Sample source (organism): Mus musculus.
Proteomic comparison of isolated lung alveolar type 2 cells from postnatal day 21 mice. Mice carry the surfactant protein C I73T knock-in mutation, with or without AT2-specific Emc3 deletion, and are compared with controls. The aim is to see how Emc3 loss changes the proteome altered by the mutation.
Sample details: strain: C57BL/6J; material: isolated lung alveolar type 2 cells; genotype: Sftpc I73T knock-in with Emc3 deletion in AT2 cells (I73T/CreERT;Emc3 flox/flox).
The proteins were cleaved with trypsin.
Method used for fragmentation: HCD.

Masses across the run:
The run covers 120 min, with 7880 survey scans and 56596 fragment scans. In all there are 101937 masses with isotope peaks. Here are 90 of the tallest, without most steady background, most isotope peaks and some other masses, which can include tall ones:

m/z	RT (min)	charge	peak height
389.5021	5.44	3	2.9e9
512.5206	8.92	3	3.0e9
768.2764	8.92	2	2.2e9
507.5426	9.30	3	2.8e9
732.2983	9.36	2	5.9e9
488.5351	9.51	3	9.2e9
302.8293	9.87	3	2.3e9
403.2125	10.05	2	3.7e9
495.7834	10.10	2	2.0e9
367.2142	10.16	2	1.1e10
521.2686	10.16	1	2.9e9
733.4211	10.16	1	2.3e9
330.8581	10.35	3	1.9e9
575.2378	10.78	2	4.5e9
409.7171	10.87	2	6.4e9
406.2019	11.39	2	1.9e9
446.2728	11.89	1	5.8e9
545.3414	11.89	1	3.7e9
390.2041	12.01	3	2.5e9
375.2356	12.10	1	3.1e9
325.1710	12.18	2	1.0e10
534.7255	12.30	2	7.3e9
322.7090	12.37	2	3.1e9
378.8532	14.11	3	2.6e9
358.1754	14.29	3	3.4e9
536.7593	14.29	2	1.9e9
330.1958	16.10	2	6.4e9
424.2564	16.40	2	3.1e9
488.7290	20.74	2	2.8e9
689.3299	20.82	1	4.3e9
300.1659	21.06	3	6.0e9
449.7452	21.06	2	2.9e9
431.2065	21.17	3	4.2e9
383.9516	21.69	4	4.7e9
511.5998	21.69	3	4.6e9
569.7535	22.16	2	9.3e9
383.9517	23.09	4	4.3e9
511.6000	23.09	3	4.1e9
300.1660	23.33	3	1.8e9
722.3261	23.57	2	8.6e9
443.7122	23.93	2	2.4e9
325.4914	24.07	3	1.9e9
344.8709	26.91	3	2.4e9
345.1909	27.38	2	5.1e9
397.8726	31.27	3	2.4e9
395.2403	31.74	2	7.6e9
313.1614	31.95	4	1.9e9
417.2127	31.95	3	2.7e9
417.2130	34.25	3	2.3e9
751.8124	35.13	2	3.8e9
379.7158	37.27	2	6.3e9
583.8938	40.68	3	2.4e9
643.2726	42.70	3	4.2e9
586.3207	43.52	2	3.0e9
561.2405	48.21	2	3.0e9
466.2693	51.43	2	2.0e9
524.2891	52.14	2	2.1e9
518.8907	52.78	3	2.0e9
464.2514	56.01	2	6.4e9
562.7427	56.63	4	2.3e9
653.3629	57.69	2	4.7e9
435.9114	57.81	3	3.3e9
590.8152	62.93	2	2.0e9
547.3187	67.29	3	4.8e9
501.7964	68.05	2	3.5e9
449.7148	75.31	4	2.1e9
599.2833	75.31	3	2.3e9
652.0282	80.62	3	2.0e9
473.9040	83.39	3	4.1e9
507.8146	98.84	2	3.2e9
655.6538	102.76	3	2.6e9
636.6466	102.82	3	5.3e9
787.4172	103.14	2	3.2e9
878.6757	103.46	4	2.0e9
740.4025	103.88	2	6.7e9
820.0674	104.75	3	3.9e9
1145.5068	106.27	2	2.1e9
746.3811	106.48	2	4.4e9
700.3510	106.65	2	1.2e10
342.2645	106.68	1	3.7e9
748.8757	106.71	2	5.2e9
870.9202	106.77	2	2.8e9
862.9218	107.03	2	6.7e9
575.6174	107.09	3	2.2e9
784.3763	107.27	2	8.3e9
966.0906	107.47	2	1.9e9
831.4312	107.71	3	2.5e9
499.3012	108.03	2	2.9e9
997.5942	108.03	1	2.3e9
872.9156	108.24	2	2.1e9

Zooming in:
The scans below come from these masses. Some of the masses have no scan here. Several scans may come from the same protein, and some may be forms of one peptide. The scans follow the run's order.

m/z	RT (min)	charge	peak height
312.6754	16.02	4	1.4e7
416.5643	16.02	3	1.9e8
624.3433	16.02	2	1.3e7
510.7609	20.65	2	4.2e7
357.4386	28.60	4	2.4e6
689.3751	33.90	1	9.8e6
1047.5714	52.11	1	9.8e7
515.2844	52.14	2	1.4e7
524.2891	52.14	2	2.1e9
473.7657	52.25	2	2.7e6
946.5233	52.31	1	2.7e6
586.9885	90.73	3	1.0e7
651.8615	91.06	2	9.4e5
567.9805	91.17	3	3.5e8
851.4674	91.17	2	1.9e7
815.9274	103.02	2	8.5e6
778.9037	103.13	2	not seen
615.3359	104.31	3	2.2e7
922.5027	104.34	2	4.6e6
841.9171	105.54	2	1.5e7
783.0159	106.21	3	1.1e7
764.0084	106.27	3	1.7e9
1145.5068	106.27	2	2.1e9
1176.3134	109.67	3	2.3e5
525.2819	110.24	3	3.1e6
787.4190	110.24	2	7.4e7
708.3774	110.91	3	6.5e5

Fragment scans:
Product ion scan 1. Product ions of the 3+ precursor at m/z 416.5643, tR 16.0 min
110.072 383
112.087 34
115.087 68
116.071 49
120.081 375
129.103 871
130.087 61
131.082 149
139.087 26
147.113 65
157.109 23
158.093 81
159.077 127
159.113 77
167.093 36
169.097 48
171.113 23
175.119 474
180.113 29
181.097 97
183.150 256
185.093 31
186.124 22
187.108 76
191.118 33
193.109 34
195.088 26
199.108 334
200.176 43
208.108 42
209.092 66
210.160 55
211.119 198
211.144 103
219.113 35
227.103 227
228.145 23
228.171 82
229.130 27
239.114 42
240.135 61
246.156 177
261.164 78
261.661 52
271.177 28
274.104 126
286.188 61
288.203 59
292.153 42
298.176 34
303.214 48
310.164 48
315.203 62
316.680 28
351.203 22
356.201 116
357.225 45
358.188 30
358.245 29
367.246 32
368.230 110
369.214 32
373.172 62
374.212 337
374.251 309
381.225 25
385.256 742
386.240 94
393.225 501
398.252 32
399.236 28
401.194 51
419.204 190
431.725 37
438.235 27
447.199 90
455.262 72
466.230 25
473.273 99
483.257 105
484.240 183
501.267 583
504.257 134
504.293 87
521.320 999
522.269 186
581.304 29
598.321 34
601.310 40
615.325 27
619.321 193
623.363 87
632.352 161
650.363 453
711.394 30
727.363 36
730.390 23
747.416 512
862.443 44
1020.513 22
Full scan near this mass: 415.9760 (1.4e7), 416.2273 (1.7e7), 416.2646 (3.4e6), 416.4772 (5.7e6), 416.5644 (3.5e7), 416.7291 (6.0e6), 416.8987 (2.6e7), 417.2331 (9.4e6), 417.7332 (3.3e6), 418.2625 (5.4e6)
Peak annotations:
m/z 147.113: y1+ +K
m/z 303.214: y2+ +R
m/z 374.251: y3+ +A
m/z 521.320: y4+ +F
m/z 261.164: y4++
m/z 650.363: y5+ +E
m/z 747.416: y6+ +P
m/z 374.212: y6++
m/z 862.443: y7+ +D
m/z 431.725: y7++
m/z 1020.513: y9+ +SA
m/z 228.171: b2+ +KV
m/z 315.203: b3+ +S
m/z 386.240: b4+ +A
m/z 501.267: b5+ +D
m/z 598.321: b6+ +P
m/z 727.363: b7+ +E
m/z 129.103: y1-H2O+
m/z 130.087: y1-NH3+
m/z 286.188: y2-NH3+
m/z 357.225: y3-NH3+
m/z 504.293: y4-NH3+
m/z 632.352: y5-H2O+
m/z 316.680: y5-H2O++
m/z 730.390: y6-NH3+
m/z 210.160: b2-H2O+
m/z 211.144: b2-NH3+
m/z 298.176: b3-NH3+
m/z 368.230: b4-H2O+
m/z 369.214: b4-NH3+
m/z 483.257: b5-H2O+
m/z 484.240: b5-NH3+
m/z 200.176: a2+
m/z 358.245: a4+
m/z 473.273: a5+
m/z 131.082: internal SA-CO
m/z 159.077: internal SA
m/z 159.113: internal VS-CO
m/z 169.097: internal VS-H2O
m/z 187.108: internal VS
m/z 191.118: internal FA-CO
m/z 199.108: internal PE-CO
m/z 209.092: internal PE-H2O
m/z 219.113: internal FA
m/z 227.103: internal PE
m/z 228.145: internal AR
m/z 274.104: internal SAD
m/z 373.172: internal VSAD
m/z 504.257: internal EFAR
m/z 601.310: internal PEFAR
m/z 112.087: immonium R-NH3
m/z 120.081: immonium F
Assignment: KVSADPEFARK
Probability correct: 99%
Lower-ranked matches: -

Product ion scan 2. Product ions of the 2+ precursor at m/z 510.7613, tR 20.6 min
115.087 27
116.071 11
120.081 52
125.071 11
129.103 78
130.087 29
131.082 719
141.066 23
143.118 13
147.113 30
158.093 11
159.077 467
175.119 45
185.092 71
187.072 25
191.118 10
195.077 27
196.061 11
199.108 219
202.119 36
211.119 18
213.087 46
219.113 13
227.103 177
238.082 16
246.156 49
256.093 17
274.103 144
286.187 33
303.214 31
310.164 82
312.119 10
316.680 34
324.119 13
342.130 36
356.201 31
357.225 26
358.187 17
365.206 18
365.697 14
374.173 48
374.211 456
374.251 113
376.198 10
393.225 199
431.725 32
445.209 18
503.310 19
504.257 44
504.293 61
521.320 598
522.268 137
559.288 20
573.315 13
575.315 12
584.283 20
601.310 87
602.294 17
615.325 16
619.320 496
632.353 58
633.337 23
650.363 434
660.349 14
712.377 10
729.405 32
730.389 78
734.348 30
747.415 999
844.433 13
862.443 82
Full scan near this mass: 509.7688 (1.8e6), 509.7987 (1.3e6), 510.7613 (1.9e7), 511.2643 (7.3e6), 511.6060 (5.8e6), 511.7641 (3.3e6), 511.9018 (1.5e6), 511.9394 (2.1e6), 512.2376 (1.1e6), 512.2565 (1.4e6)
Relative to scan 1, this peptide measures about 227.16 Da lighter. Shared peaks include scan 1's y2+, y3+, y4+, y5+, y6+, y6++, y7+ and y7++. Shifted by that mass: that scan's b4+ to 159.077 (b2+ here), b5+ to 274.103 (b3+ here).
Peak annotations:
m/z 147.113: y1+ +K
m/z 303.214: y2+ +R
m/z 374.251: y3+ +A
m/z 521.320: y4+ +F
m/z 650.363: y5+ +E
m/z 747.415: y6+ +P
m/z 374.211: y6++
m/z 862.443: y7+ +D
m/z 431.725: y7++
m/z 159.077: b2+ +SA
m/z 274.103: b3+ +D
m/z 129.103: y1-H2O+
m/z 130.087: y1-NH3+
m/z 286.187: y2-NH3+
m/z 357.225: y3-NH3+
m/z 503.310: y4-H2O+
m/z 504.293: y4-NH3+
m/z 632.353: y5-H2O+
m/z 633.337: y5-NH3+
m/z 316.680: y5-H2O++
m/z 729.405: y6-H2O+
m/z 730.389: y6-NH3+
m/z 365.206: y6-H2O++
m/z 365.697: y6-NH3++
m/z 844.433: y7-H2O+
m/z 141.066: b2-H2O+
m/z 256.093: b3-H2O+
m/z 131.082: a2+
m/z 185.092: internal DP-CO
m/z 187.072: internal AD
m/z 191.118: internal FA-CO
m/z 199.108: internal PE-CO
m/z 213.087: internal DP
m/z 219.113: internal FA
m/z 227.103: internal PE
m/z 324.119: internal DPE-H2O
m/z 342.130: internal DPE
m/z 374.173: internal PEF
m/z 445.209: internal PEFA
m/z 504.257: internal EFAR
m/z 601.310: internal PEFAR
m/z 120.081: immonium F
Assignment: SADPEFARK
Probability correct: 99%
Lower-ranked matches: -

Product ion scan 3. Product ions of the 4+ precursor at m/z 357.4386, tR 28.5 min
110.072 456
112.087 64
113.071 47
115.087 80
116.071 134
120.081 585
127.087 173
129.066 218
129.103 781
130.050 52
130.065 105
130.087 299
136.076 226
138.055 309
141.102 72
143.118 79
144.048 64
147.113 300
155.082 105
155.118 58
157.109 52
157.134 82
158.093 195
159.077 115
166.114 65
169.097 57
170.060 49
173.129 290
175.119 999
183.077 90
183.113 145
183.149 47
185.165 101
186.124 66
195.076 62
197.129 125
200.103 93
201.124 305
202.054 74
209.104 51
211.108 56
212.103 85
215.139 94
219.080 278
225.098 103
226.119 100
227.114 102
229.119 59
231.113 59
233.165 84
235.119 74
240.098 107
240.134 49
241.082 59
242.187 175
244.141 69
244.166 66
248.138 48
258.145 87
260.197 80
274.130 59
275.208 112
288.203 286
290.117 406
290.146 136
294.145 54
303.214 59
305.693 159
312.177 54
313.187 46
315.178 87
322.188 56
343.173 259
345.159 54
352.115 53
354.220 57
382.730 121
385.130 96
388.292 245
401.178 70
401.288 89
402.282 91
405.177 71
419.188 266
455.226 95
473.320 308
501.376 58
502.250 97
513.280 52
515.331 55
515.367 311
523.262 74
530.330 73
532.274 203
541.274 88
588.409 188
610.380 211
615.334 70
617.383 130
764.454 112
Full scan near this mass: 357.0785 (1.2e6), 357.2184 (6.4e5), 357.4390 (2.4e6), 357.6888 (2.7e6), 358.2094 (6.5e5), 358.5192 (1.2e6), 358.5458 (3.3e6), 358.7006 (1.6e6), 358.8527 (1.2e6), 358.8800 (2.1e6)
Peak annotations:
m/z 175.119: y1+ +R
m/z 288.203: y2+ +I
m/z 473.320: y3+ +K(+57.02)
m/z 610.380: y4+ +H
m/z 305.693: y4++
m/z 354.220: y5++ +P
m/z 764.454: y6+ +G
m/z 382.730: y6++
m/z 219.080: b2+ +AM(+15.99)
m/z 290.117: b3+ +A
m/z 157.109: y1-H2O+
m/z 158.093: y1-NH3+
m/z 155.082: b2-CH4SO+
m/z 226.119: b3-CH4SO+
m/z 110.072: immonium H
m/z 112.087: immonium R-NH3
Assignment: AM(+15.99)AMELGPHK(+57.02)IR
Probability correct: 70%
Lower-ranked matches: -

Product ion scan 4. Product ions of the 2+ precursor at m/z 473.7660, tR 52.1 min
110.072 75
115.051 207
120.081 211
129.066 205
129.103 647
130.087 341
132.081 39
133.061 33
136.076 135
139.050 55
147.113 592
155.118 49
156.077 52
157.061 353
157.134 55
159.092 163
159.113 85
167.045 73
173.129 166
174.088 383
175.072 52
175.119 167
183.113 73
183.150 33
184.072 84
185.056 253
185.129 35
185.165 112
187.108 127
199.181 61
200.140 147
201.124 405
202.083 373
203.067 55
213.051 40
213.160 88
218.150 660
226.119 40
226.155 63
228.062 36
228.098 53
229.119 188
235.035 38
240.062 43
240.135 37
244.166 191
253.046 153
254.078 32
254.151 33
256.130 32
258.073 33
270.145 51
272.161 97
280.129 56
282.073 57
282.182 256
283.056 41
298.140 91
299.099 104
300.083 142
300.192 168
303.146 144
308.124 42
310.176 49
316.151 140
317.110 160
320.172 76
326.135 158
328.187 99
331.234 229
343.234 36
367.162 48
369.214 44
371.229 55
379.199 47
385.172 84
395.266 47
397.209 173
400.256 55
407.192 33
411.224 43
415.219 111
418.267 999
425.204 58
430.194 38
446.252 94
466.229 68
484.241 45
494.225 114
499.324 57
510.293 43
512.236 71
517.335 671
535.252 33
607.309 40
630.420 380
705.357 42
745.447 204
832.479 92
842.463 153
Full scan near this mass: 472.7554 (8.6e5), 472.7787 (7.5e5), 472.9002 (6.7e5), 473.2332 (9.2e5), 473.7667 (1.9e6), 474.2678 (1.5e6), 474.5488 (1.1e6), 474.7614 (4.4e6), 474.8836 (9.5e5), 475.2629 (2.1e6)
Peak annotations:
m/z 147.113: y1+ +K
m/z 218.150: y2+ +A
m/z 331.234: y3+ +L
m/z 418.267: y4+ +S
m/z 517.335: y5+ +V
m/z 630.420: y6+ +L
m/z 745.447: y7+ +D
m/z 832.479: y8+ +S
m/z 202.083: b2+ +NS
m/z 317.110: b3+ +D
m/z 430.194: b4+ +L
m/z 129.103: y1-H2O+
m/z 130.087: y1-NH3+
m/z 200.140: y2-H2O+
m/z 201.124: y2-NH3+
m/z 400.256: y4-H2O+
m/z 499.324: y5-H2O+
m/z 184.072: b2-H2O+
m/z 185.056: b2-NH3+
m/z 299.099: b3-H2O+
m/z 300.083: b3-NH3+
m/z 512.236: b5-NH3+
m/z 174.088: a2+
m/z 157.134: internal LA-CO
m/z 159.113: internal VS-CO
m/z 175.072: internal SD-CO
m/z 185.129: internal LA
m/z 185.165: internal LV-CO
m/z 187.108: internal VS
m/z 203.067: internal SD
m/z 213.160: internal LV
m/z 229.119: internal DL
m/z 254.151: internal SLA-H2O
m/z 272.161: internal SLA
m/z 282.182: internal LVS-H2O
m/z 298.140: internal SDL-H2O
m/z 300.192: internal LVS
m/z 316.151: internal SDL
m/z 328.187: internal DLV
m/z 371.229: internal VSLA
m/z 415.219: internal SDLV
Assignment: NSDLVSLAK
Probability correct: 99%
Lower-ranked matches: -

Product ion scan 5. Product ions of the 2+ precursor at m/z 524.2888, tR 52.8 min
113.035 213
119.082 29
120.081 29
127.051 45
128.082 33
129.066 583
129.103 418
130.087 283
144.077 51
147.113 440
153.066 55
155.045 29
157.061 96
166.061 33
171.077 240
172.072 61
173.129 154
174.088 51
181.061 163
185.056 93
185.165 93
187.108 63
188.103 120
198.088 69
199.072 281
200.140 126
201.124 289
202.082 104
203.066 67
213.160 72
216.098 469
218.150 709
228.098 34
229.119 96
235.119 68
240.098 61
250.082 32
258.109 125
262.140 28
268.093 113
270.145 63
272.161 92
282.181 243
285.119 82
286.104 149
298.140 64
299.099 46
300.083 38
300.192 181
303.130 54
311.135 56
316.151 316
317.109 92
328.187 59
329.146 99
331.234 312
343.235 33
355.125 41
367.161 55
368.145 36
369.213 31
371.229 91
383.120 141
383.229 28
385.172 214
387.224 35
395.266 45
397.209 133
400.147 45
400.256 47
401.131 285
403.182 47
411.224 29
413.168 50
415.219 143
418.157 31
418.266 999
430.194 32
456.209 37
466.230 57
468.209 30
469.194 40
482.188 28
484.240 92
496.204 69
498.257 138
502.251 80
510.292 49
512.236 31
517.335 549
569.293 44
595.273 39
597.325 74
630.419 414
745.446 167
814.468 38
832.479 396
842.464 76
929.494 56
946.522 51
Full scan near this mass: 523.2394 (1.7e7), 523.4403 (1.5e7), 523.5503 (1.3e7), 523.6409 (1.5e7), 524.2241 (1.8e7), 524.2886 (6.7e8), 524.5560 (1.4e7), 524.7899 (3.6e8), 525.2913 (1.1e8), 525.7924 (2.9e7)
Against scan 4, this peptide measures about 101.05 Da heavier. Recurring here: scan 4's y1+, y2+, y3+, y4+, y5+, y6+, y7+ and y8+. Moved by the same mass: that scan's b2+ to 303.130 (b3+ here), b3+ to 418.157 (b4+ here).
Peak annotations:
m/z 147.113: y1+ +K
m/z 218.150: y2+ +A
m/z 331.234: y3+ +L
m/z 418.266: y4+ +S
m/z 517.335: y5+ +V
m/z 630.419: y6+ +L
m/z 745.446: y7+ +D
m/z 832.479: y8+ +S
m/z 946.522: y9+ +N
m/z 216.098: b2+ +TN
m/z 303.130: b3+ +S
m/z 418.157: b4+ +D
m/z 129.103: y1-H2O+
m/z 130.087: y1-NH3+
m/z 200.140: y2-H2O+
m/z 201.124: y2-NH3+
m/z 400.256: y4-H2O+
m/z 814.468: y8-H2O+
m/z 929.494: y9-NH3+
m/z 198.088: b2-H2O+
m/z 199.072: b2-NH3+
m/z 285.119: b3-H2O+
m/z 286.104: b3-NH3+
m/z 400.147: b4-H2O+
m/z 401.131: b4-NH3+
m/z 188.103: a2+
m/z 174.088: internal NS-CO
m/z 185.056: internal SD-H2O
m/z 185.165: internal LV-CO
m/z 187.108: internal VS
m/z 202.082: internal NS
m/z 203.066: internal SD
m/z 213.160: internal LV
m/z 229.119: internal DL
m/z 272.161: internal SLA
m/z 282.181: internal LVS-H2O
m/z 298.140: internal SDL-H2O
m/z 299.099: internal NSD-H2O
m/z 300.192: internal LVS
m/z 316.151: internal SDL
m/z 317.109: internal NSD
m/z 328.187: internal DLV
m/z 371.229: internal VSLA
m/z 415.219: internal SDLV
m/z 430.194: internal NSDL
Assignment: TNSDLVSLAK
Probability correct: 99%
Lower-ranked matches: -

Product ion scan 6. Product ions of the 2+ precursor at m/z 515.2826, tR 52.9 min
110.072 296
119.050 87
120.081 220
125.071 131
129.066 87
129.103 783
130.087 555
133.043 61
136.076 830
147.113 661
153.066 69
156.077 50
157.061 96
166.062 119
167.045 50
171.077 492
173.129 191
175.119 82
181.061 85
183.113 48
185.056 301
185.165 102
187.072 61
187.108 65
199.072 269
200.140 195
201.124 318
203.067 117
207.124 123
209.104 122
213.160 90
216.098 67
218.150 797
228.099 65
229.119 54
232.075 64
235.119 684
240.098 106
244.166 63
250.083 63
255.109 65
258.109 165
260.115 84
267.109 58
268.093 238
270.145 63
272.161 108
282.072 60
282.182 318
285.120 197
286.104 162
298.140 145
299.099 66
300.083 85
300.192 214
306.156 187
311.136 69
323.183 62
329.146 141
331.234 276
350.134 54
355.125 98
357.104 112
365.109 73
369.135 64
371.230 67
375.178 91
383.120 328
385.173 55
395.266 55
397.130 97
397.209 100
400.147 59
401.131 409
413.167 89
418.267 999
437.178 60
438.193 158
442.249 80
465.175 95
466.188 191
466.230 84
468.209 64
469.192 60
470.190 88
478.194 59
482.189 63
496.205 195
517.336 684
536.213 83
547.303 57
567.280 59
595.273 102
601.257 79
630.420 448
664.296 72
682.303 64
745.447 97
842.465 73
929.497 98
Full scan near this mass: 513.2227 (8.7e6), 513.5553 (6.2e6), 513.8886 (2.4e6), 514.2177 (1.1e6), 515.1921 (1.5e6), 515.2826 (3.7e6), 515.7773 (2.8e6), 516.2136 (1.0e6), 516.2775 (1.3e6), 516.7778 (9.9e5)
Against scan 5, the neutral mass is about 18.01 Da lighter. The peaks in common include that scan's b2+, y1+, y2+, y3+, y4+, y5+, y6+ and y7+. Moved by the same mass: scan 5's b3+ to 285.120, b4+ to 400.147.
Peak annotations:
m/z 147.113: y1+ +K
m/z 218.150: y2+ +A
m/z 331.234: y3+ +L
m/z 418.267: y4+ +S
m/z 517.336: y5+ +V
m/z 630.420: y6+ +L
m/z 745.447: y7+ +D
m/z 216.098: b2+ +TN
m/z 285.120: b3+ +S(-18.01)
m/z 400.147: b4+ +D
m/z 129.103: y1-H2O+
m/z 130.087: y1-NH3+
m/z 200.140: y2-H2O+
m/z 201.124: y2-NH3+
m/z 199.072: b2-NH3+
m/z 267.109: b3-H2O+
m/z 268.093: b3-NH3+
m/z 383.120: b4-NH3+
m/z 496.205: b5-NH3+
m/z 595.273: b6-NH3+
m/z 682.303: b7-NH3+
m/z 272.161: internal SLA
m/z 282.182: internal LVS-H2O
m/z 298.140: internal S(-18.01)DL
m/z 299.099: internal NS(-18.01)D
m/z 300.192: internal LVS
m/z 371.230: internal VSLA
m/z 397.209: internal S(-18.01)DLV
Assignment: TNS(-18.01)DLVSLAK
Probability correct: 75%
Lower-ranked matches: T(-18.01)NSDLVSLAK (confidence 15%)
These differ only in where the modification sits.

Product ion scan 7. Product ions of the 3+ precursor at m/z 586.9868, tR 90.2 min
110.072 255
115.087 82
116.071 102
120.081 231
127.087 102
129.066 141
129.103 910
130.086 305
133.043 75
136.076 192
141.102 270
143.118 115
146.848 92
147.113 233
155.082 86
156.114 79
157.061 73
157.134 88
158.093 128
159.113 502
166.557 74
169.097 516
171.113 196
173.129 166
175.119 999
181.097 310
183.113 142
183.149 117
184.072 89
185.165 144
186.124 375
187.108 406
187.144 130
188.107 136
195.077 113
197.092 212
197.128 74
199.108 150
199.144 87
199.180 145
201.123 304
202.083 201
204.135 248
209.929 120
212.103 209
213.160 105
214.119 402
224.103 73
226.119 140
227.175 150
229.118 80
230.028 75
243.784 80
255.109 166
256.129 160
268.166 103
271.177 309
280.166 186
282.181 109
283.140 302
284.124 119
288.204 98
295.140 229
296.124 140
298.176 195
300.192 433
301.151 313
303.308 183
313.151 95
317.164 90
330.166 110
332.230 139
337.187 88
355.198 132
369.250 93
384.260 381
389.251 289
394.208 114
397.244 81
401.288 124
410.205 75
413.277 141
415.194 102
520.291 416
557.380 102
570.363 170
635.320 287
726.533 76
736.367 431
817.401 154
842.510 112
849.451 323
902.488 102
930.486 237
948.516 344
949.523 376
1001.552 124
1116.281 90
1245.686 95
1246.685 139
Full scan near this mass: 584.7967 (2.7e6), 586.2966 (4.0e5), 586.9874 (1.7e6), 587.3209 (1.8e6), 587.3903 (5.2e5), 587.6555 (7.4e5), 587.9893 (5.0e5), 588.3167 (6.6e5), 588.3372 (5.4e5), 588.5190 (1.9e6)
Peak annotations:
m/z 147.113: y1+ +K
m/z 332.230: y2+ +K(+57.02)
m/z 389.251: y3+ +G
m/z 520.291: y4+ +M
m/z 635.320: y5+ +D
m/z 736.367: y6+ +T
m/z 849.451: y7+ +L
m/z 948.516: y8+ +V
m/z 1245.686: y11+ +PTV
m/z 214.119: b2+ +VN
m/z 301.151: b3+ +S
m/z 129.103: y1-H2O+
m/z 130.086: y1-NH3+
m/z 197.092: b2-NH3+
m/z 283.140: b3-H2O+
m/z 284.124: b3-NH3+
m/z 186.124: a2+
m/z 280.166: internal PTV-H2O
m/z 282.181: internal TVV-H2O
m/z 295.140: internal NPT-H2O
m/z 298.176: internal PTV
m/z 300.192: internal TVV
m/z 313.151: internal NPT
m/z 330.166: internal LTD
m/z 397.244: internal PTVV
m/z 413.277: internal TVVL
m/z 415.194: internal NSVN
m/z 949.523: y8+ M+1
m/z 1246.685: y11+ M+1
Assignment: VNSVNPTVVLTDMGK(+57.02)K
Probability correct: 70%
Lower-ranked matches: -

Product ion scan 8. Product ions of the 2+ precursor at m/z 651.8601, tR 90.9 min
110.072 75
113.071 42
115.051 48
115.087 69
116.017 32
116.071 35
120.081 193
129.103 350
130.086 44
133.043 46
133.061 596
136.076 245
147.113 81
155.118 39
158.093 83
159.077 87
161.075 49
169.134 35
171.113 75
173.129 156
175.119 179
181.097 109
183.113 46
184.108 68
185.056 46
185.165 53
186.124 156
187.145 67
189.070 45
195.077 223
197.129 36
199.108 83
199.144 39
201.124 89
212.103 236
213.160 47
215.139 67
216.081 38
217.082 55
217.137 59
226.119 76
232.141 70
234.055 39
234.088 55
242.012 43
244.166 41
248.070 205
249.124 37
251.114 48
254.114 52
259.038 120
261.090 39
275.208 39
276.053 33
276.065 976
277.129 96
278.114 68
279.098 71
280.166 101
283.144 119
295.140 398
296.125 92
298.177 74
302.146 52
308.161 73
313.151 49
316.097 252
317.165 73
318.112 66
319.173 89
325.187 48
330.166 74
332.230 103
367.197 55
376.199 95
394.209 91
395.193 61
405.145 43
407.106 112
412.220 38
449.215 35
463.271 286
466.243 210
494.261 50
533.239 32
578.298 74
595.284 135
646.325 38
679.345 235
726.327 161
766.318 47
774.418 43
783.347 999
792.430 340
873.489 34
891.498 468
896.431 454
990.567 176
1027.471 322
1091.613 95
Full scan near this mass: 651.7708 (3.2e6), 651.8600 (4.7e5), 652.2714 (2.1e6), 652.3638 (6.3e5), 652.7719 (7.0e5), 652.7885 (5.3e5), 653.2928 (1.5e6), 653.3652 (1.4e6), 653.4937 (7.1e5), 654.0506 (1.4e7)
Peak annotations:
m/z 147.113: y1+ +K
m/z 275.208: y2+ +K
m/z 332.230: y3+ +G
m/z 463.271: y4+ +M
m/z 578.298: y5+ +D
m/z 679.345: y6+ +T
m/z 792.430: y7+ +L
m/z 891.498: y8+ +V
m/z 990.567: y9+ +V
m/z 1091.613: y10+ +T
m/z 212.103: b2+ +NP
m/z 313.151: b3+ +T
m/z 412.220: b4+ +V
m/z 129.103: y1-H2O+
m/z 130.086: y1-NH3+
m/z 774.418: y7-H2O+
m/z 873.489: y8-H2O+
m/z 195.077: b2-NH3+
m/z 295.140: b3-H2O+
m/z 296.125: b3-NH3+
m/z 394.209: b4-H2O+
m/z 395.193: b4-NH3+
m/z 494.261: b5-NH3+
m/z 184.108: a2+
m/z 280.166: internal PTV-H2O
m/z 298.177: internal PTV
m/z 317.165: internal MGK
m/z 330.166: internal LTD
m/z 405.145: internal TDMG
Assignment: NPTVVLTDMGKK
Probability correct: 99%
Lower-ranked matches: -

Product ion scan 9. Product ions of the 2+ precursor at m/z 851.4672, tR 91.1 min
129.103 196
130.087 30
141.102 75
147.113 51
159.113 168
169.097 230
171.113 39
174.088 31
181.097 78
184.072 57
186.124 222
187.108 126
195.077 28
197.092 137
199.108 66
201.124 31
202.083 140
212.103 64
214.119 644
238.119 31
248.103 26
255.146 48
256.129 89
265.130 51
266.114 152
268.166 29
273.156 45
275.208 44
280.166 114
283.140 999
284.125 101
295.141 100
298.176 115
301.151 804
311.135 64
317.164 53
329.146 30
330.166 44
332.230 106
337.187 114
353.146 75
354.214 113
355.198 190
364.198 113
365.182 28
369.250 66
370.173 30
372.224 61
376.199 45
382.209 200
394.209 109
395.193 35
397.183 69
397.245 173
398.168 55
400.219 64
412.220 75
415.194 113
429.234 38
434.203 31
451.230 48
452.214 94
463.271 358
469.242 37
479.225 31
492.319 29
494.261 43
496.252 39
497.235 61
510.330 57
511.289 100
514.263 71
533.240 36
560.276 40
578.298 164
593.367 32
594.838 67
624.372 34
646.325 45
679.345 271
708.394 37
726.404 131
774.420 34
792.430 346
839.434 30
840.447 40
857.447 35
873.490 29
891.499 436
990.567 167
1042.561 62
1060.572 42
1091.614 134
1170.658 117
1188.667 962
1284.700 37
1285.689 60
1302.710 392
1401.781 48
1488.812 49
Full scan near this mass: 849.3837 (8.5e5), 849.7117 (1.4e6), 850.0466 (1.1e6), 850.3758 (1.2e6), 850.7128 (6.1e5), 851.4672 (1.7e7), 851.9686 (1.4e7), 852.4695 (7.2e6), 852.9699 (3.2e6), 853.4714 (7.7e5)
Against scan 8, this peptide measures about 399.21 Da heavier. Recurring here: scan 8's y3+, y4+, y5+, y6+, y7+, y8+, y9+ and y10+.
Peak annotations:
m/z 147.113: y1+ +K
m/z 275.208: y2+ +K
m/z 332.230: y3+ +G
m/z 463.271: y4+ +M
m/z 578.298: y5+ +D
m/z 679.345: y6+ +T
m/z 792.430: y7+ +L
m/z 891.499: y8+ +V
m/z 990.567: y9+ +V
m/z 1091.614: y10+ +T
m/z 1188.667: y11+ +P
m/z 594.838: y11++
m/z 1302.710: y12+ +N
m/z 1401.781: y13+ +V
m/z 1488.812: y14+ +S
m/z 214.119: b2+ +VN
m/z 301.151: b3+ +S
m/z 400.219: b4+ +V
m/z 514.263: b5+ +N
m/z 129.103: y1-H2O+
m/z 130.087: y1-NH3+
m/z 774.420: y7-H2O+
m/z 873.490: y8-H2O+
m/z 1170.658: y11-H2O+
m/z 1284.700: y12-H2O+
m/z 1285.689: y12-NH3+
m/z 197.092: b2-NH3+
m/z 283.140: b3-H2O+
m/z 284.125: b3-NH3+
m/z 382.209: b4-H2O+
m/z 496.252: b5-H2O+
m/z 497.235: b5-NH3+
m/z 186.124: a2+
m/z 273.156: a3+
m/z 372.224: a4+
m/z 159.113: internal SV-CO
m/z 169.097: internal SV-H2O
m/z 171.113: internal PT-CO
m/z 174.088: internal NS-CO
m/z 181.097: internal PT-H2O
m/z 184.072: internal NS-H2O
m/z 187.108: internal SV
m/z 199.108: internal PT
m/z 201.124: internal TV
m/z 202.083: internal NS
m/z 212.103: internal NP
m/z 280.166: internal PTV-H2O
m/z 298.176: internal PTV
m/z 317.164: internal MGK
m/z 330.166: internal LTD
m/z 397.245: internal PTVV
m/z 412.220: internal VNPT
m/z 415.194: internal NSVN
m/z 429.234: internal VLTD
m/z 510.330: internal PTVVL
Assignment: VNSVNPTVVLTDMGKK
Probability correct: 99%
Lower-ranked matches: -

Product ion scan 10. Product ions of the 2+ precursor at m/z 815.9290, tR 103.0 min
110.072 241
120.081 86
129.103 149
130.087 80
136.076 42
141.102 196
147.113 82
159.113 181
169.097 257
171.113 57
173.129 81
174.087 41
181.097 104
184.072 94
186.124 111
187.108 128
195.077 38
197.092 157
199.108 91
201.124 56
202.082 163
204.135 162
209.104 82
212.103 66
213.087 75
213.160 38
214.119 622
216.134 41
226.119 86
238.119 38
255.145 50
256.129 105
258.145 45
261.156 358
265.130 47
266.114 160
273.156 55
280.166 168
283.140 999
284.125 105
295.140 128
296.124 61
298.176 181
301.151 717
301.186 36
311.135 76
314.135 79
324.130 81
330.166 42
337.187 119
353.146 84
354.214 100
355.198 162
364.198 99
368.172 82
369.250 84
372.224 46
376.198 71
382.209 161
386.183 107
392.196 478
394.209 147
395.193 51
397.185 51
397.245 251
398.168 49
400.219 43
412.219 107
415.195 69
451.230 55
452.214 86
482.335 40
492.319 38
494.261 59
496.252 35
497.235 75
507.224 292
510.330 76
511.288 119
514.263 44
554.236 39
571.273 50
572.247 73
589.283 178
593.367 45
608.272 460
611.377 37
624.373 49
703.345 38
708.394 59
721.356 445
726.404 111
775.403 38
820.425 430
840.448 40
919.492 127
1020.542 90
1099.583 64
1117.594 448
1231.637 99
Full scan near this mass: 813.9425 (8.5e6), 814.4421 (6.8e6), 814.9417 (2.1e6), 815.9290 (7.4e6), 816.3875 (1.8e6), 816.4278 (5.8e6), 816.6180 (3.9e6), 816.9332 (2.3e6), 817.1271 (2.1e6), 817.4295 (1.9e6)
Peak annotations:
m/z 204.135: y1+ +K(+57.02)
m/z 261.156: y2+ +G
m/z 392.196: y3+ +M
m/z 507.224: y4+ +D
m/z 608.272: y5+ +T
m/z 721.356: y6+ +L
m/z 820.425: y7+ +V
m/z 919.492: y8+ +V
m/z 1020.542: y9+ +T
m/z 1117.594: y10+ +P
m/z 1231.637: y11+ +N
m/z 214.119: b2+ +VN
m/z 301.151: b3+ +S
m/z 400.219: b4+ +V
m/z 514.263: b5+ +N
m/z 187.108: y1-NH3+
m/z 703.345: y6-H2O+
m/z 1099.583: y10-H2O+
m/z 197.092: b2-NH3+
m/z 283.140: b3-H2O+
m/z 284.125: b3-NH3+
m/z 382.209: b4-H2O+
m/z 496.252: b5-H2O+
m/z 497.235: b5-NH3+
m/z 186.124: a2+
m/z 273.156: a3+
m/z 372.224: a4+
m/z 171.113: internal PT-CO
m/z 173.129: internal TV-CO
m/z 174.087: internal NS-CO
m/z 181.097: internal PT-H2O
m/z 184.072: internal NS-H2O
m/z 199.108: internal PT
m/z 201.124: internal TV
m/z 202.082: internal NS
m/z 212.103: internal NP
m/z 213.160: internal VL
m/z 280.166: internal PTV-H2O
m/z 298.176: internal PTV
m/z 330.166: internal LTD
m/z 397.245: internal PTVV
m/z 412.219: internal VNPT
m/z 415.195: internal NSVN
m/z 510.330: internal PTVVL
m/z 611.377: internal PTVVLT
Assignment: VNSVNPTVVLTDMGK(+57.02)
Probability correct: 45%
Lower-ranked matches: VNSVNPTVVLTDM(+57.02)GK (confidence 30%)
These differ only in where the modification sits.

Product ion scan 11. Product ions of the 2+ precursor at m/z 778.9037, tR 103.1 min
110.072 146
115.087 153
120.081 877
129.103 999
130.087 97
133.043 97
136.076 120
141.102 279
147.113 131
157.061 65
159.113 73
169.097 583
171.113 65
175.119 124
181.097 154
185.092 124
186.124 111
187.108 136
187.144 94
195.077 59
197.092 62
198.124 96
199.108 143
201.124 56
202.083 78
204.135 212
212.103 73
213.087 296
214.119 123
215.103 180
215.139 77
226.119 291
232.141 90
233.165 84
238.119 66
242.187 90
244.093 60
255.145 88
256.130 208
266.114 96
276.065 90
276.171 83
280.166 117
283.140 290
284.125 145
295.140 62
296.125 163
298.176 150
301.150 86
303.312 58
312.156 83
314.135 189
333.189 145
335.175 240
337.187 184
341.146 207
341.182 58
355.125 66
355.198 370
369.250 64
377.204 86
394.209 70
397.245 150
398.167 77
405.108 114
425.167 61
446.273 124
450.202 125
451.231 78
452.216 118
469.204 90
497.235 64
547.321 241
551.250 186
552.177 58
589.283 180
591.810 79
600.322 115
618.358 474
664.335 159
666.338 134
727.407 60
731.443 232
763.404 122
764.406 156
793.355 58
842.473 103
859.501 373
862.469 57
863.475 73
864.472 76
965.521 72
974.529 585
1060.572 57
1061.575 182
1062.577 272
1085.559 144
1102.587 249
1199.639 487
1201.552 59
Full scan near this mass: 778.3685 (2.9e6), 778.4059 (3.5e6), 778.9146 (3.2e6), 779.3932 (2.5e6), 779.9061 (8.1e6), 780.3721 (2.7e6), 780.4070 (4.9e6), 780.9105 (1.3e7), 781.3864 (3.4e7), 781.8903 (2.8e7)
Peak annotations: none made
Assignment: unassigned

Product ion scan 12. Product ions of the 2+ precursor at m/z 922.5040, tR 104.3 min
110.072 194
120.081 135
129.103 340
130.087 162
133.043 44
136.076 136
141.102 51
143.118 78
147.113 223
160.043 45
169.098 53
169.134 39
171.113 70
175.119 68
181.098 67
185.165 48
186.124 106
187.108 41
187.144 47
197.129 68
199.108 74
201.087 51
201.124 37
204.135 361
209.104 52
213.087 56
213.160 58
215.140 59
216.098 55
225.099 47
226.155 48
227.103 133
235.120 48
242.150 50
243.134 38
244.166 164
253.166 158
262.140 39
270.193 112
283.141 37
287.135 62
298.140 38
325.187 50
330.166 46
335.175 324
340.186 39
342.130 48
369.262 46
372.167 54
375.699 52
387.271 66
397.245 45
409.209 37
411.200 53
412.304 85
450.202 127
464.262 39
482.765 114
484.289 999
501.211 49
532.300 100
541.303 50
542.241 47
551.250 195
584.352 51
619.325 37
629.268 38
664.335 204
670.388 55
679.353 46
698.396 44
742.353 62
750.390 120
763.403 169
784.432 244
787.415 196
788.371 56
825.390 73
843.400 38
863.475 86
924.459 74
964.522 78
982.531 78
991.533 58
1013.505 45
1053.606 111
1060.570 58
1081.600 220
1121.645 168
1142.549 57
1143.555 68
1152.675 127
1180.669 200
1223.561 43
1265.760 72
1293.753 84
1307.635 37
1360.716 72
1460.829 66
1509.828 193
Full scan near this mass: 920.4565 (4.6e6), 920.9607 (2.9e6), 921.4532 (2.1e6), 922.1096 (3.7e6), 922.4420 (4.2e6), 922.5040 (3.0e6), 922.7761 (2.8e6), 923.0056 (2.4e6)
Peak annotations:
m/z 147.113: y1+ +K
m/z 204.135: y2+ +G
m/z 335.175: y3+ +M
m/z 450.202: y4+ +D
m/z 551.250: y5+ +T
m/z 664.335: y6+ +L
m/z 763.403: y7+ +V
m/z 1060.570: y10+ +PTV
m/z 1360.716: y13+ +SVN
m/z 270.193: b2+ +IR
m/z 369.262: b3+ +V
m/z 484.289: b4+ +N(+0.98)
m/z 670.388: b6+ +SV
m/z 784.432: b7+ +N
m/z 982.531: b9+ +PT
m/z 1081.600: b10+ +V
m/z 541.303: b10++
m/z 1180.669: b11+ +V
m/z 1293.753: b12+ +L
m/z 1509.828: b14+ +TD
m/z 129.103: y1-H2O+
m/z 130.087: y1-NH3+
m/z 186.124: y2-H2O+
m/z 187.108: y2-NH3+
m/z 253.166: b2-NH3+
m/z 863.475: b8-H2O+
m/z 964.522: b9-H2O+
m/z 482.765: b9-H2O++
m/z 532.300: b10-H2O++
m/z 1053.606: a10+
m/z 1152.675: a11+
m/z 1265.760: a12+
m/z 171.113: internal PT-CO
m/z 181.098: internal PT-H2O
m/z 185.165: internal VL-CO
m/z 187.144: internal LT-CO
m/z 197.129: internal LT-H2O
m/z 199.108: internal PT
m/z 201.124: internal TV
m/z 213.160: internal VL
m/z 215.140: internal LT
m/z 330.166: internal LTD
m/z 397.245: internal PTVV
Assignment: IRVN(+0.98)SVNPTVVLTDMGK
Probability correct: 99%
Lower-ranked matches: -

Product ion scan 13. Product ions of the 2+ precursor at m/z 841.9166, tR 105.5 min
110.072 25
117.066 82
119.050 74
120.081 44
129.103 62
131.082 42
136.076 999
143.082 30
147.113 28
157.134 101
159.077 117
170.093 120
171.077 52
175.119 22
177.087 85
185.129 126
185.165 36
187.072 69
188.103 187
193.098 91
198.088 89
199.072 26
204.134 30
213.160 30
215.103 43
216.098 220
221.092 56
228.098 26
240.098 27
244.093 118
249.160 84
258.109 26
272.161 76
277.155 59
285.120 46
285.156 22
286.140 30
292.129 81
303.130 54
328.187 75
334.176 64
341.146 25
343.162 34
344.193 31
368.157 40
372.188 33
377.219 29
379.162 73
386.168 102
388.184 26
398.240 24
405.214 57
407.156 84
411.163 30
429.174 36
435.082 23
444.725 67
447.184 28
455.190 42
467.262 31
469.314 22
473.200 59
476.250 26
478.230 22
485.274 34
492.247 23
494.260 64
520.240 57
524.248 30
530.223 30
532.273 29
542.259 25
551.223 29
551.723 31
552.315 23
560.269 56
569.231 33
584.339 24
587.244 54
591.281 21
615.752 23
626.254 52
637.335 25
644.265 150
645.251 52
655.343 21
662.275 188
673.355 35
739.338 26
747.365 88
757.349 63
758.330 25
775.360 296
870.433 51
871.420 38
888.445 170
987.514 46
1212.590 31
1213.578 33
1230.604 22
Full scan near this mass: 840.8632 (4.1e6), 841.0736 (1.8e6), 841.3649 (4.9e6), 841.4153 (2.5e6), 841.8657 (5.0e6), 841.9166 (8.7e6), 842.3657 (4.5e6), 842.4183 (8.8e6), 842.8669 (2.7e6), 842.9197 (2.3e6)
Peak annotations: none made
Assignment: no reliable match

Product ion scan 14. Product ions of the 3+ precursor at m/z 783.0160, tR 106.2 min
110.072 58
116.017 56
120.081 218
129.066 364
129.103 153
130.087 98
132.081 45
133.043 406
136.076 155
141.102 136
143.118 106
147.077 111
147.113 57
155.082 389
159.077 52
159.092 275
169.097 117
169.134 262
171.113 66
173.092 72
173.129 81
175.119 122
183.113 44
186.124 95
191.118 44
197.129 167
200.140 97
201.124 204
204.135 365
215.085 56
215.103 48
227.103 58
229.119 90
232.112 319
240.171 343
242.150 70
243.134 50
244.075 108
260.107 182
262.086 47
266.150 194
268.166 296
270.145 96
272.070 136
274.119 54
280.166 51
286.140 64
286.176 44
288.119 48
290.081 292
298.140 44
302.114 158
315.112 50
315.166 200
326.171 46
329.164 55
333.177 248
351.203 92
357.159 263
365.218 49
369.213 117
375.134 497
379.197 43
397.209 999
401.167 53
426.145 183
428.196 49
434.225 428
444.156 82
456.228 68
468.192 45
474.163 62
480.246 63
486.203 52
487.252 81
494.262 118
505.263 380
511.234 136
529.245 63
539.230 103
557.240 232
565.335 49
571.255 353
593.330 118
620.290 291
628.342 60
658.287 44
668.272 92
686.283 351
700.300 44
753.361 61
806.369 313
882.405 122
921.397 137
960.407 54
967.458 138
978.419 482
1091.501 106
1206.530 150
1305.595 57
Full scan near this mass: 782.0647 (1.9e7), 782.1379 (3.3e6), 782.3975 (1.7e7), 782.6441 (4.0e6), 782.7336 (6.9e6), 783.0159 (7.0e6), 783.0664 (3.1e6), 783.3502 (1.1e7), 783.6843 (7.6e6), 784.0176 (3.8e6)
Peak annotations:
m/z 147.113: y1+ +K
m/z 333.177: y2+ +E(+57.02)
m/z 434.225: y3+ +T
m/z 505.263: y4+ +A
m/z 620.290: y5+ +D
m/z 806.369: y6+ +W
m/z 921.397: y7+ +D
m/z 978.419: y8+ +G
m/z 1091.501: y9+ +L
m/z 1206.530: y10+ +D
m/z 1305.595: y11+ +V
m/z 290.081: b2+ +EC(+57.02)
m/z 444.156: b4+ +PG
m/z 557.240: b5+ +I
m/z 686.283: b6+ +E
m/z 882.405: b8+ +PV
m/z 129.103: y1-H2O+
m/z 130.087: y1-NH3+
m/z 315.166: y2-H2O+
m/z 487.252: y4-H2O+
m/z 960.407: y8-H2O+
m/z 272.070: b2-H2O+
m/z 426.145: b4-H2O+
m/z 539.230: b5-H2O+
m/z 668.272: b6-H2O+
m/z 262.086: a2+
m/z 529.245: a5+
m/z 658.287: a6+
m/z 268.166: internal PGI
m/z 286.140: internal DLG
m/z 288.119: internal DAT
m/z 315.112: internal C(+57.02)PG
m/z 326.171: internal EPV
m/z 357.159: internal PVC(+57.02)
m/z 375.134: internal C(+57.02)VD
m/z 397.209: internal PGIE
m/z 401.167: internal DLGD
m/z 428.196: internal C(+57.02)PGI
m/z 456.228: internal PVC(+57.02)V
m/z 474.163: internal GDWD
m/z 486.203: internal EPVC(+57.02)
m/z 494.262: internal PGIEP
m/z 571.255: internal PVC(+57.02)VD
m/z 593.330: internal PGIEPV
m/z 133.043: immonium C(cam)
m/z 159.092: immonium W
Assignment: EC(+57.02)PGIEPVC(+57.02)VDLGDWDATE(+57.02)K
Probability correct: 65%
Lower-ranked matches: EC(+57.02)PGIEPVC(+57.02)VDLGDWDATEK(+57.02) (confidence 5%)
These differ only in where the modification sits.

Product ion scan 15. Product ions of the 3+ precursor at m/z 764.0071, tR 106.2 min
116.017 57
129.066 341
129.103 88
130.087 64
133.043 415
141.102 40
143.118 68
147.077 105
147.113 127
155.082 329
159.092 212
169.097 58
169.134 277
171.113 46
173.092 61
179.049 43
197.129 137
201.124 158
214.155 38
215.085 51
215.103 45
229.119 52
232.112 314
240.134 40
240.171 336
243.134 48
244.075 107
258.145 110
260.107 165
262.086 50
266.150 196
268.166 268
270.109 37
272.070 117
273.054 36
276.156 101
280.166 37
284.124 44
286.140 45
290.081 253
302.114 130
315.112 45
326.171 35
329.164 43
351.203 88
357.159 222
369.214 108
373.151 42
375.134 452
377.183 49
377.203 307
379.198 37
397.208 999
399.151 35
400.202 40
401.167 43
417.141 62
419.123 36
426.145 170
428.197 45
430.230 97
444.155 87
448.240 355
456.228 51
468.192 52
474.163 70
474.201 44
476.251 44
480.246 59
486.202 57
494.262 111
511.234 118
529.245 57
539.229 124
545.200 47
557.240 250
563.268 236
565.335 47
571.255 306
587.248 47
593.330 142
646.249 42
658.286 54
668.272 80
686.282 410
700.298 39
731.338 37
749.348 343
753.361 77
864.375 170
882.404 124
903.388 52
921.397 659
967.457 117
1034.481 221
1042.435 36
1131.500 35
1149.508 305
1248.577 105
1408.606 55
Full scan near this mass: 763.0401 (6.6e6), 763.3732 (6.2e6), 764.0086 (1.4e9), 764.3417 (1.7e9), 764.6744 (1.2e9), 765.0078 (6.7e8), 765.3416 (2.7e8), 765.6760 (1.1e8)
Peak annotations:
m/z 147.113: y1+ +K
m/z 276.156: y2+ +E
m/z 377.203: y3+ +T
m/z 448.240: y4+ +A
m/z 563.268: y5+ +D
m/z 749.348: y6+ +W
m/z 864.375: y7+ +D
m/z 921.397: y8+ +G
m/z 1034.481: y9+ +L
m/z 1149.508: y10+ +D
m/z 1248.577: y11+ +V
m/z 1408.606: y12+ +C(+57.02)
m/z 290.081: b2+ +EC(+57.02)
m/z 444.155: b4+ +PG
m/z 557.240: b5+ +I
m/z 686.282: b6+ +E
m/z 882.404: b8+ +PV
m/z 1042.435: b9+ +C(+57.02)
m/z 129.103: y1-H2O+
m/z 130.087: y1-NH3+
m/z 258.145: y2-H2O+
m/z 430.230: y4-H2O+
m/z 731.338: y6-H2O+
m/z 903.388: y8-H2O+
m/z 1131.500: y10-H2O+
m/z 272.070: b2-H2O+
m/z 426.145: b4-H2O+
m/z 539.229: b5-H2O+
m/z 668.272: b6-H2O+
m/z 262.086: a2+
m/z 529.245: a5+
m/z 658.286: a6+
m/z 268.166: internal PGI
m/z 286.140: internal DLG
m/z 315.112: internal C(+57.02)PG
m/z 326.171: internal EPV
m/z 357.159: internal PVC(+57.02)
m/z 373.151: internal WDA
m/z 375.134: internal C(+57.02)VD
m/z 397.208: internal PGIE
m/z 401.167: internal DLGD
m/z 417.141: internal DWD
m/z 428.197: internal C(+57.02)PGI
m/z 456.228: internal PVC(+57.02)V
m/z 474.163: internal GDWD
m/z 474.201: internal VC(+57.02)VD
m/z 486.202: internal EPVC(+57.02)
m/z 494.262: internal PGIEP
m/z 571.255: internal PVC(+57.02)VD
m/z 593.330: internal PGIEPV
m/z 133.043: immonium C(cam)
m/z 159.092: immonium W
Assignment: EC(+57.02)PGIEPVC(+57.02)VDLGDWDATEK
Probability correct: 99%
Lower-ranked matches: -

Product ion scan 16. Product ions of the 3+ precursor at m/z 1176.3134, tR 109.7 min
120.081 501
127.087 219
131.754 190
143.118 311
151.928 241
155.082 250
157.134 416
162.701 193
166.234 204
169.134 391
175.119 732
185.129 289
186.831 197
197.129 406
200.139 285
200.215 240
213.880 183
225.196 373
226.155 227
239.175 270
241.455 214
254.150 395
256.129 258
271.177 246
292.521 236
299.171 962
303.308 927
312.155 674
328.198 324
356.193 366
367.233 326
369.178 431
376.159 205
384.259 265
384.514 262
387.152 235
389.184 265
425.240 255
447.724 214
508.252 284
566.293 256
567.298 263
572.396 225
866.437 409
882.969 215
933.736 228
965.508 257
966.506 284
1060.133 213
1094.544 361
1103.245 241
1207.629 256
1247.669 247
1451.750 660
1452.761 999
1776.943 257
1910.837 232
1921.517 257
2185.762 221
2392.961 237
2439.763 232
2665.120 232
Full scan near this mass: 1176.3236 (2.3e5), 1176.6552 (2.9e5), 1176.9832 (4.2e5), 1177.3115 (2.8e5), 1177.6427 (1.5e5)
Peak annotations:
m/z 175.119: y1+ +R
m/z 508.252: y4+ +AFD
m/z 866.437: y7+ +TKE
m/z 965.508: y8+ +V
m/z 1094.544: y9+ +E
m/z 1207.629: y10+ +L
m/z 1451.750: y12+ +PF
m/z 185.129: b2+ +AL
m/z 299.171: b4+ +GG
m/z 157.134: a2+
m/z 271.177: a4+
m/z 254.150: internal GPV
m/z 312.155: internal PVD
m/z 367.233: internal IGPV
m/z 369.178: internal GPVD
m/z 389.184: internal IM(+15.99)Q
m/z 425.240: internal PVDL
m/z 120.081: immonium F
m/z 966.506: y8+ M+1
m/z 1452.761: y12+ M+1
Assignment: ALGGIGPVDLLVNNAALVIM(+15.99)QPFLEVTKEAFDR
Probability correct: 90%
Lower-ranked matches: -

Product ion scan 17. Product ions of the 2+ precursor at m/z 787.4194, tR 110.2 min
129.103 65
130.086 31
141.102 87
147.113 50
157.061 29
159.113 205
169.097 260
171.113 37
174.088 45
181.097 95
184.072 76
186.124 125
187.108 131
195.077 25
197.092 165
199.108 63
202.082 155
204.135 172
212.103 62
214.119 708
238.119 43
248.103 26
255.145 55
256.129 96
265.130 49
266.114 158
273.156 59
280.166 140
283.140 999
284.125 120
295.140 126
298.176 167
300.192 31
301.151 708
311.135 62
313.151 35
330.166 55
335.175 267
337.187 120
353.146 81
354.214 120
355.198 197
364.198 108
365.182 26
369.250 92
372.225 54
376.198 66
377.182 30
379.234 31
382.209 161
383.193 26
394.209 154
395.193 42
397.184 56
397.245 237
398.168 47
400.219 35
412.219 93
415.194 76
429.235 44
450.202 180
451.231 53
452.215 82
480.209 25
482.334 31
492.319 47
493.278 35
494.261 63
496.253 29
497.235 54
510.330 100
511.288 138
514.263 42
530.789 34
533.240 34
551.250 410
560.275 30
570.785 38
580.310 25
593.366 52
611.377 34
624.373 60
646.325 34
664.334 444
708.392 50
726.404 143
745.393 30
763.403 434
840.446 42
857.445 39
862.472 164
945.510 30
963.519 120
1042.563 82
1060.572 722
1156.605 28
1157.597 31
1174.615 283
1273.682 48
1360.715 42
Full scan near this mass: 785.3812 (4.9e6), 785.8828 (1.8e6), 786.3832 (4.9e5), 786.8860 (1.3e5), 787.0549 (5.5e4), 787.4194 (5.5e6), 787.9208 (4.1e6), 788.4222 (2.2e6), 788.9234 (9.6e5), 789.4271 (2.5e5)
Against scan 9, the neutral mass is about 128.10 Da lighter. The peaks in common include that scan's b2+, b3+, b4+, b5+ and y1+. Shifted by that mass: scan 9's y3+ to 204.135 (y2+ here), y4+ to 335.175 (y3+ here), y5+ to 450.202 (y4+ here), y6+ to 551.250 (y5+ here), y7+ to 664.334 (y6+ here).
Peak annotations:
m/z 147.113: y1+ +K
m/z 204.135: y2+ +G
m/z 335.175: y3+ +M
m/z 450.202: y4+ +D
m/z 551.250: y5+ +T
m/z 664.334: y6+ +L
m/z 763.403: y7+ +V
m/z 382.209: y7++
m/z 862.472: y8+ +V
m/z 963.519: y9+ +T
m/z 1060.572: y10+ +P
m/z 530.789: y10++
m/z 1174.615: y11+ +N
m/z 1273.682: y12+ +V
m/z 1360.715: y13+ +S
m/z 214.119: b2+ +VN
m/z 301.151: b3+ +S
m/z 400.219: b4+ +V
m/z 514.263: b5+ +N
m/z 129.103: y1-H2O+
m/z 130.086: y1-NH3+
m/z 187.108: y2-NH3+
m/z 533.240: y5-H2O+
m/z 646.325: y6-H2O+
m/z 745.393: y7-H2O+
m/z 945.510: y9-H2O+
m/z 1042.563: y10-H2O+
m/z 1156.605: y11-H2O+
m/z 1157.597: y11-NH3+
m/z 197.092: b2-NH3+
m/z 283.140: b3-H2O+
m/z 284.125: b3-NH3+
m/z 383.193: b4-NH3+
m/z 496.253: b5-H2O+
m/z 497.235: b5-NH3+
m/z 186.124: a2+
m/z 273.156: a3+
m/z 372.225: a4+
m/z 171.113: internal PT-CO
m/z 174.088: internal NS-CO
m/z 181.097: internal PT-H2O
m/z 184.072: internal NS-H2O
m/z 199.108: internal PT
m/z 202.082: internal NS
m/z 212.103: internal NP
m/z 280.166: internal PTV-H2O
m/z 295.140: internal NPT-H2O
m/z 298.176: internal PTV
m/z 300.192: internal TVV
m/z 313.151: internal NPT
m/z 330.166: internal LTD
m/z 397.245: internal PTVV
m/z 412.219: internal VNPT
m/z 415.194: internal NSVN
m/z 429.235: internal VLTD
m/z 510.330: internal PTVVL
m/z 611.377: internal PTVVLT
Assignment: VNSVNPTVVLTDMGK
Probability correct: 99%
Lower-ranked matches: -

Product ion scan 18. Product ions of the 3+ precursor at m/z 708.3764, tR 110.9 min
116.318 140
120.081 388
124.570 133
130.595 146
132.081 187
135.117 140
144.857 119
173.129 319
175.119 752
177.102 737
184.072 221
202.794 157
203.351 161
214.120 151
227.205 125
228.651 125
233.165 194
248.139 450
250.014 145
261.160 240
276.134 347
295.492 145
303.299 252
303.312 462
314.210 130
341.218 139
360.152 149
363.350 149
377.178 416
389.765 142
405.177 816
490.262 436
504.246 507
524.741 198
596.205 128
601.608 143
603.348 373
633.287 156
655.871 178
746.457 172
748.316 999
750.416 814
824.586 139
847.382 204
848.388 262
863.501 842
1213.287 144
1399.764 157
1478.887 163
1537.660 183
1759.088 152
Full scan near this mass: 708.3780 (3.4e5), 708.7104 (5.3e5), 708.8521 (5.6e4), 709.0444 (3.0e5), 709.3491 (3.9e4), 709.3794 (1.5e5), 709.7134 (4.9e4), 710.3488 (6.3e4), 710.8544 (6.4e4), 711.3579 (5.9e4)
Peak annotations:
m/z 175.119: y1+ +R
m/z 377.178: y3+ +SD
m/z 490.262: y4+ +L
m/z 603.348: y5+ +L
m/z 750.416: y6+ +F
m/z 863.501: y7+ +L
m/z 276.134: b2+ +(+57.02)-FA
m/z 405.177: b3+ +E
m/z 504.246: b4+ +V
m/z 633.287: b5+ +E
m/z 748.316: b6+ +D
m/z 847.382: b7+ +V
m/z 360.152: y3-NH3+
m/z 177.102: a1+
m/z 248.139: a2+
m/z 214.120: internal VN
m/z 233.165: internal LF-CO
m/z 261.160: internal LF
m/z 314.210: internal SIL
m/z 120.081: immonium F
Assignment: (+57.02)-FAEVEDVVNSILFLLSDR
Probability correct: 75%
Lower-ranked matches: -

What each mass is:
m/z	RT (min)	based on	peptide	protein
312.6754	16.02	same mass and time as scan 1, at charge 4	KVSADPEFARK	Cbr2
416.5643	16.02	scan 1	KVSADPEFARK	Cbr2
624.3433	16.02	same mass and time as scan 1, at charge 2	KVSADPEFARK	Cbr2
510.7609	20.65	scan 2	SADPEFARK	Cbr2
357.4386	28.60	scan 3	AM(+15.99)AMELGPHK(+57.02)IR (uncertain)	Cbr2, if the peptide is right
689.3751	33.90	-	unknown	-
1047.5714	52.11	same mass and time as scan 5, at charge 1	TNSDLVSLAK	Cbr2
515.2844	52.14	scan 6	TNS(-18.01)DLVSLAK (site uncertain)	Cbr2
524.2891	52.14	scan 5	TNSDLVSLAK	Cbr2
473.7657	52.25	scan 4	NSDLVSLAK	Cbr2
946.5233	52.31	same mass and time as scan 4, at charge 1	NSDLVSLAK	Cbr2
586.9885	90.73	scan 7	VNSVNPTVVLTDMGK(+57.02)K (uncertain)	Cbr2, if the peptide is right
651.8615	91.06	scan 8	NPTVVLTDMGKK	Cbr2
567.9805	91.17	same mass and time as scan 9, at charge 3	VNSVNPTVVLTDMGKK	Cbr2
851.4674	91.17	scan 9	VNSVNPTVVLTDMGKK	Cbr2
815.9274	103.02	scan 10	VNSVNPTVVLTDMGK(+57.02) (only a guess)	Cbr2, if the peptide is right
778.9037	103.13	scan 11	unknown	-
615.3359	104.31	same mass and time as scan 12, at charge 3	IRVN(+0.98)SVNPTVVLTDMGK	Cbr2
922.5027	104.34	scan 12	IRVN(+0.98)SVNPTVVLTDMGK	Cbr2
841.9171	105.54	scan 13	unknown	-
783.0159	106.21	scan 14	EC(+57.02)PGIEPVC(+57.02)VDLGDWDATE(+57.02)K (uncertain)	Cbr2, if the peptide is right
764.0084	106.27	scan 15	EC(+57.02)PGIEPVC(+57.02)VDLGDWDATEK	Cbr2
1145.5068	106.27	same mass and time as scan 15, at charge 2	EC(+57.02)PGIEPVC(+57.02)VDLGDWDATEK	Cbr2
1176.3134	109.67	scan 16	ALGGIGPVDLLVNNAALVIM(+15.99)QPFLEVTKEAFDR	Cbr2
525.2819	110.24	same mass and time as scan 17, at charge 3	VNSVNPTVVLTDMGK	Cbr2
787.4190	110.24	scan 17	VNSVNPTVVLTDMGK	Cbr2
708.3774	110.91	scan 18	(+57.02)-FAEVEDVVNSILFLLSDR (uncertain)	Cbr2, if the peptide is right

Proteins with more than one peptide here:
- Scans 1, 2, 4, 5, 6, 8, 9, 12, 15, 16 and 17: 10 peptides of Carbonyl reductase [NADPH] 2 (Cbr2, P08074). These scans cover residues 40-102 and 172-199 of its 244 residues. Scans 3, 7, 10, 14 and 18 may belong here too.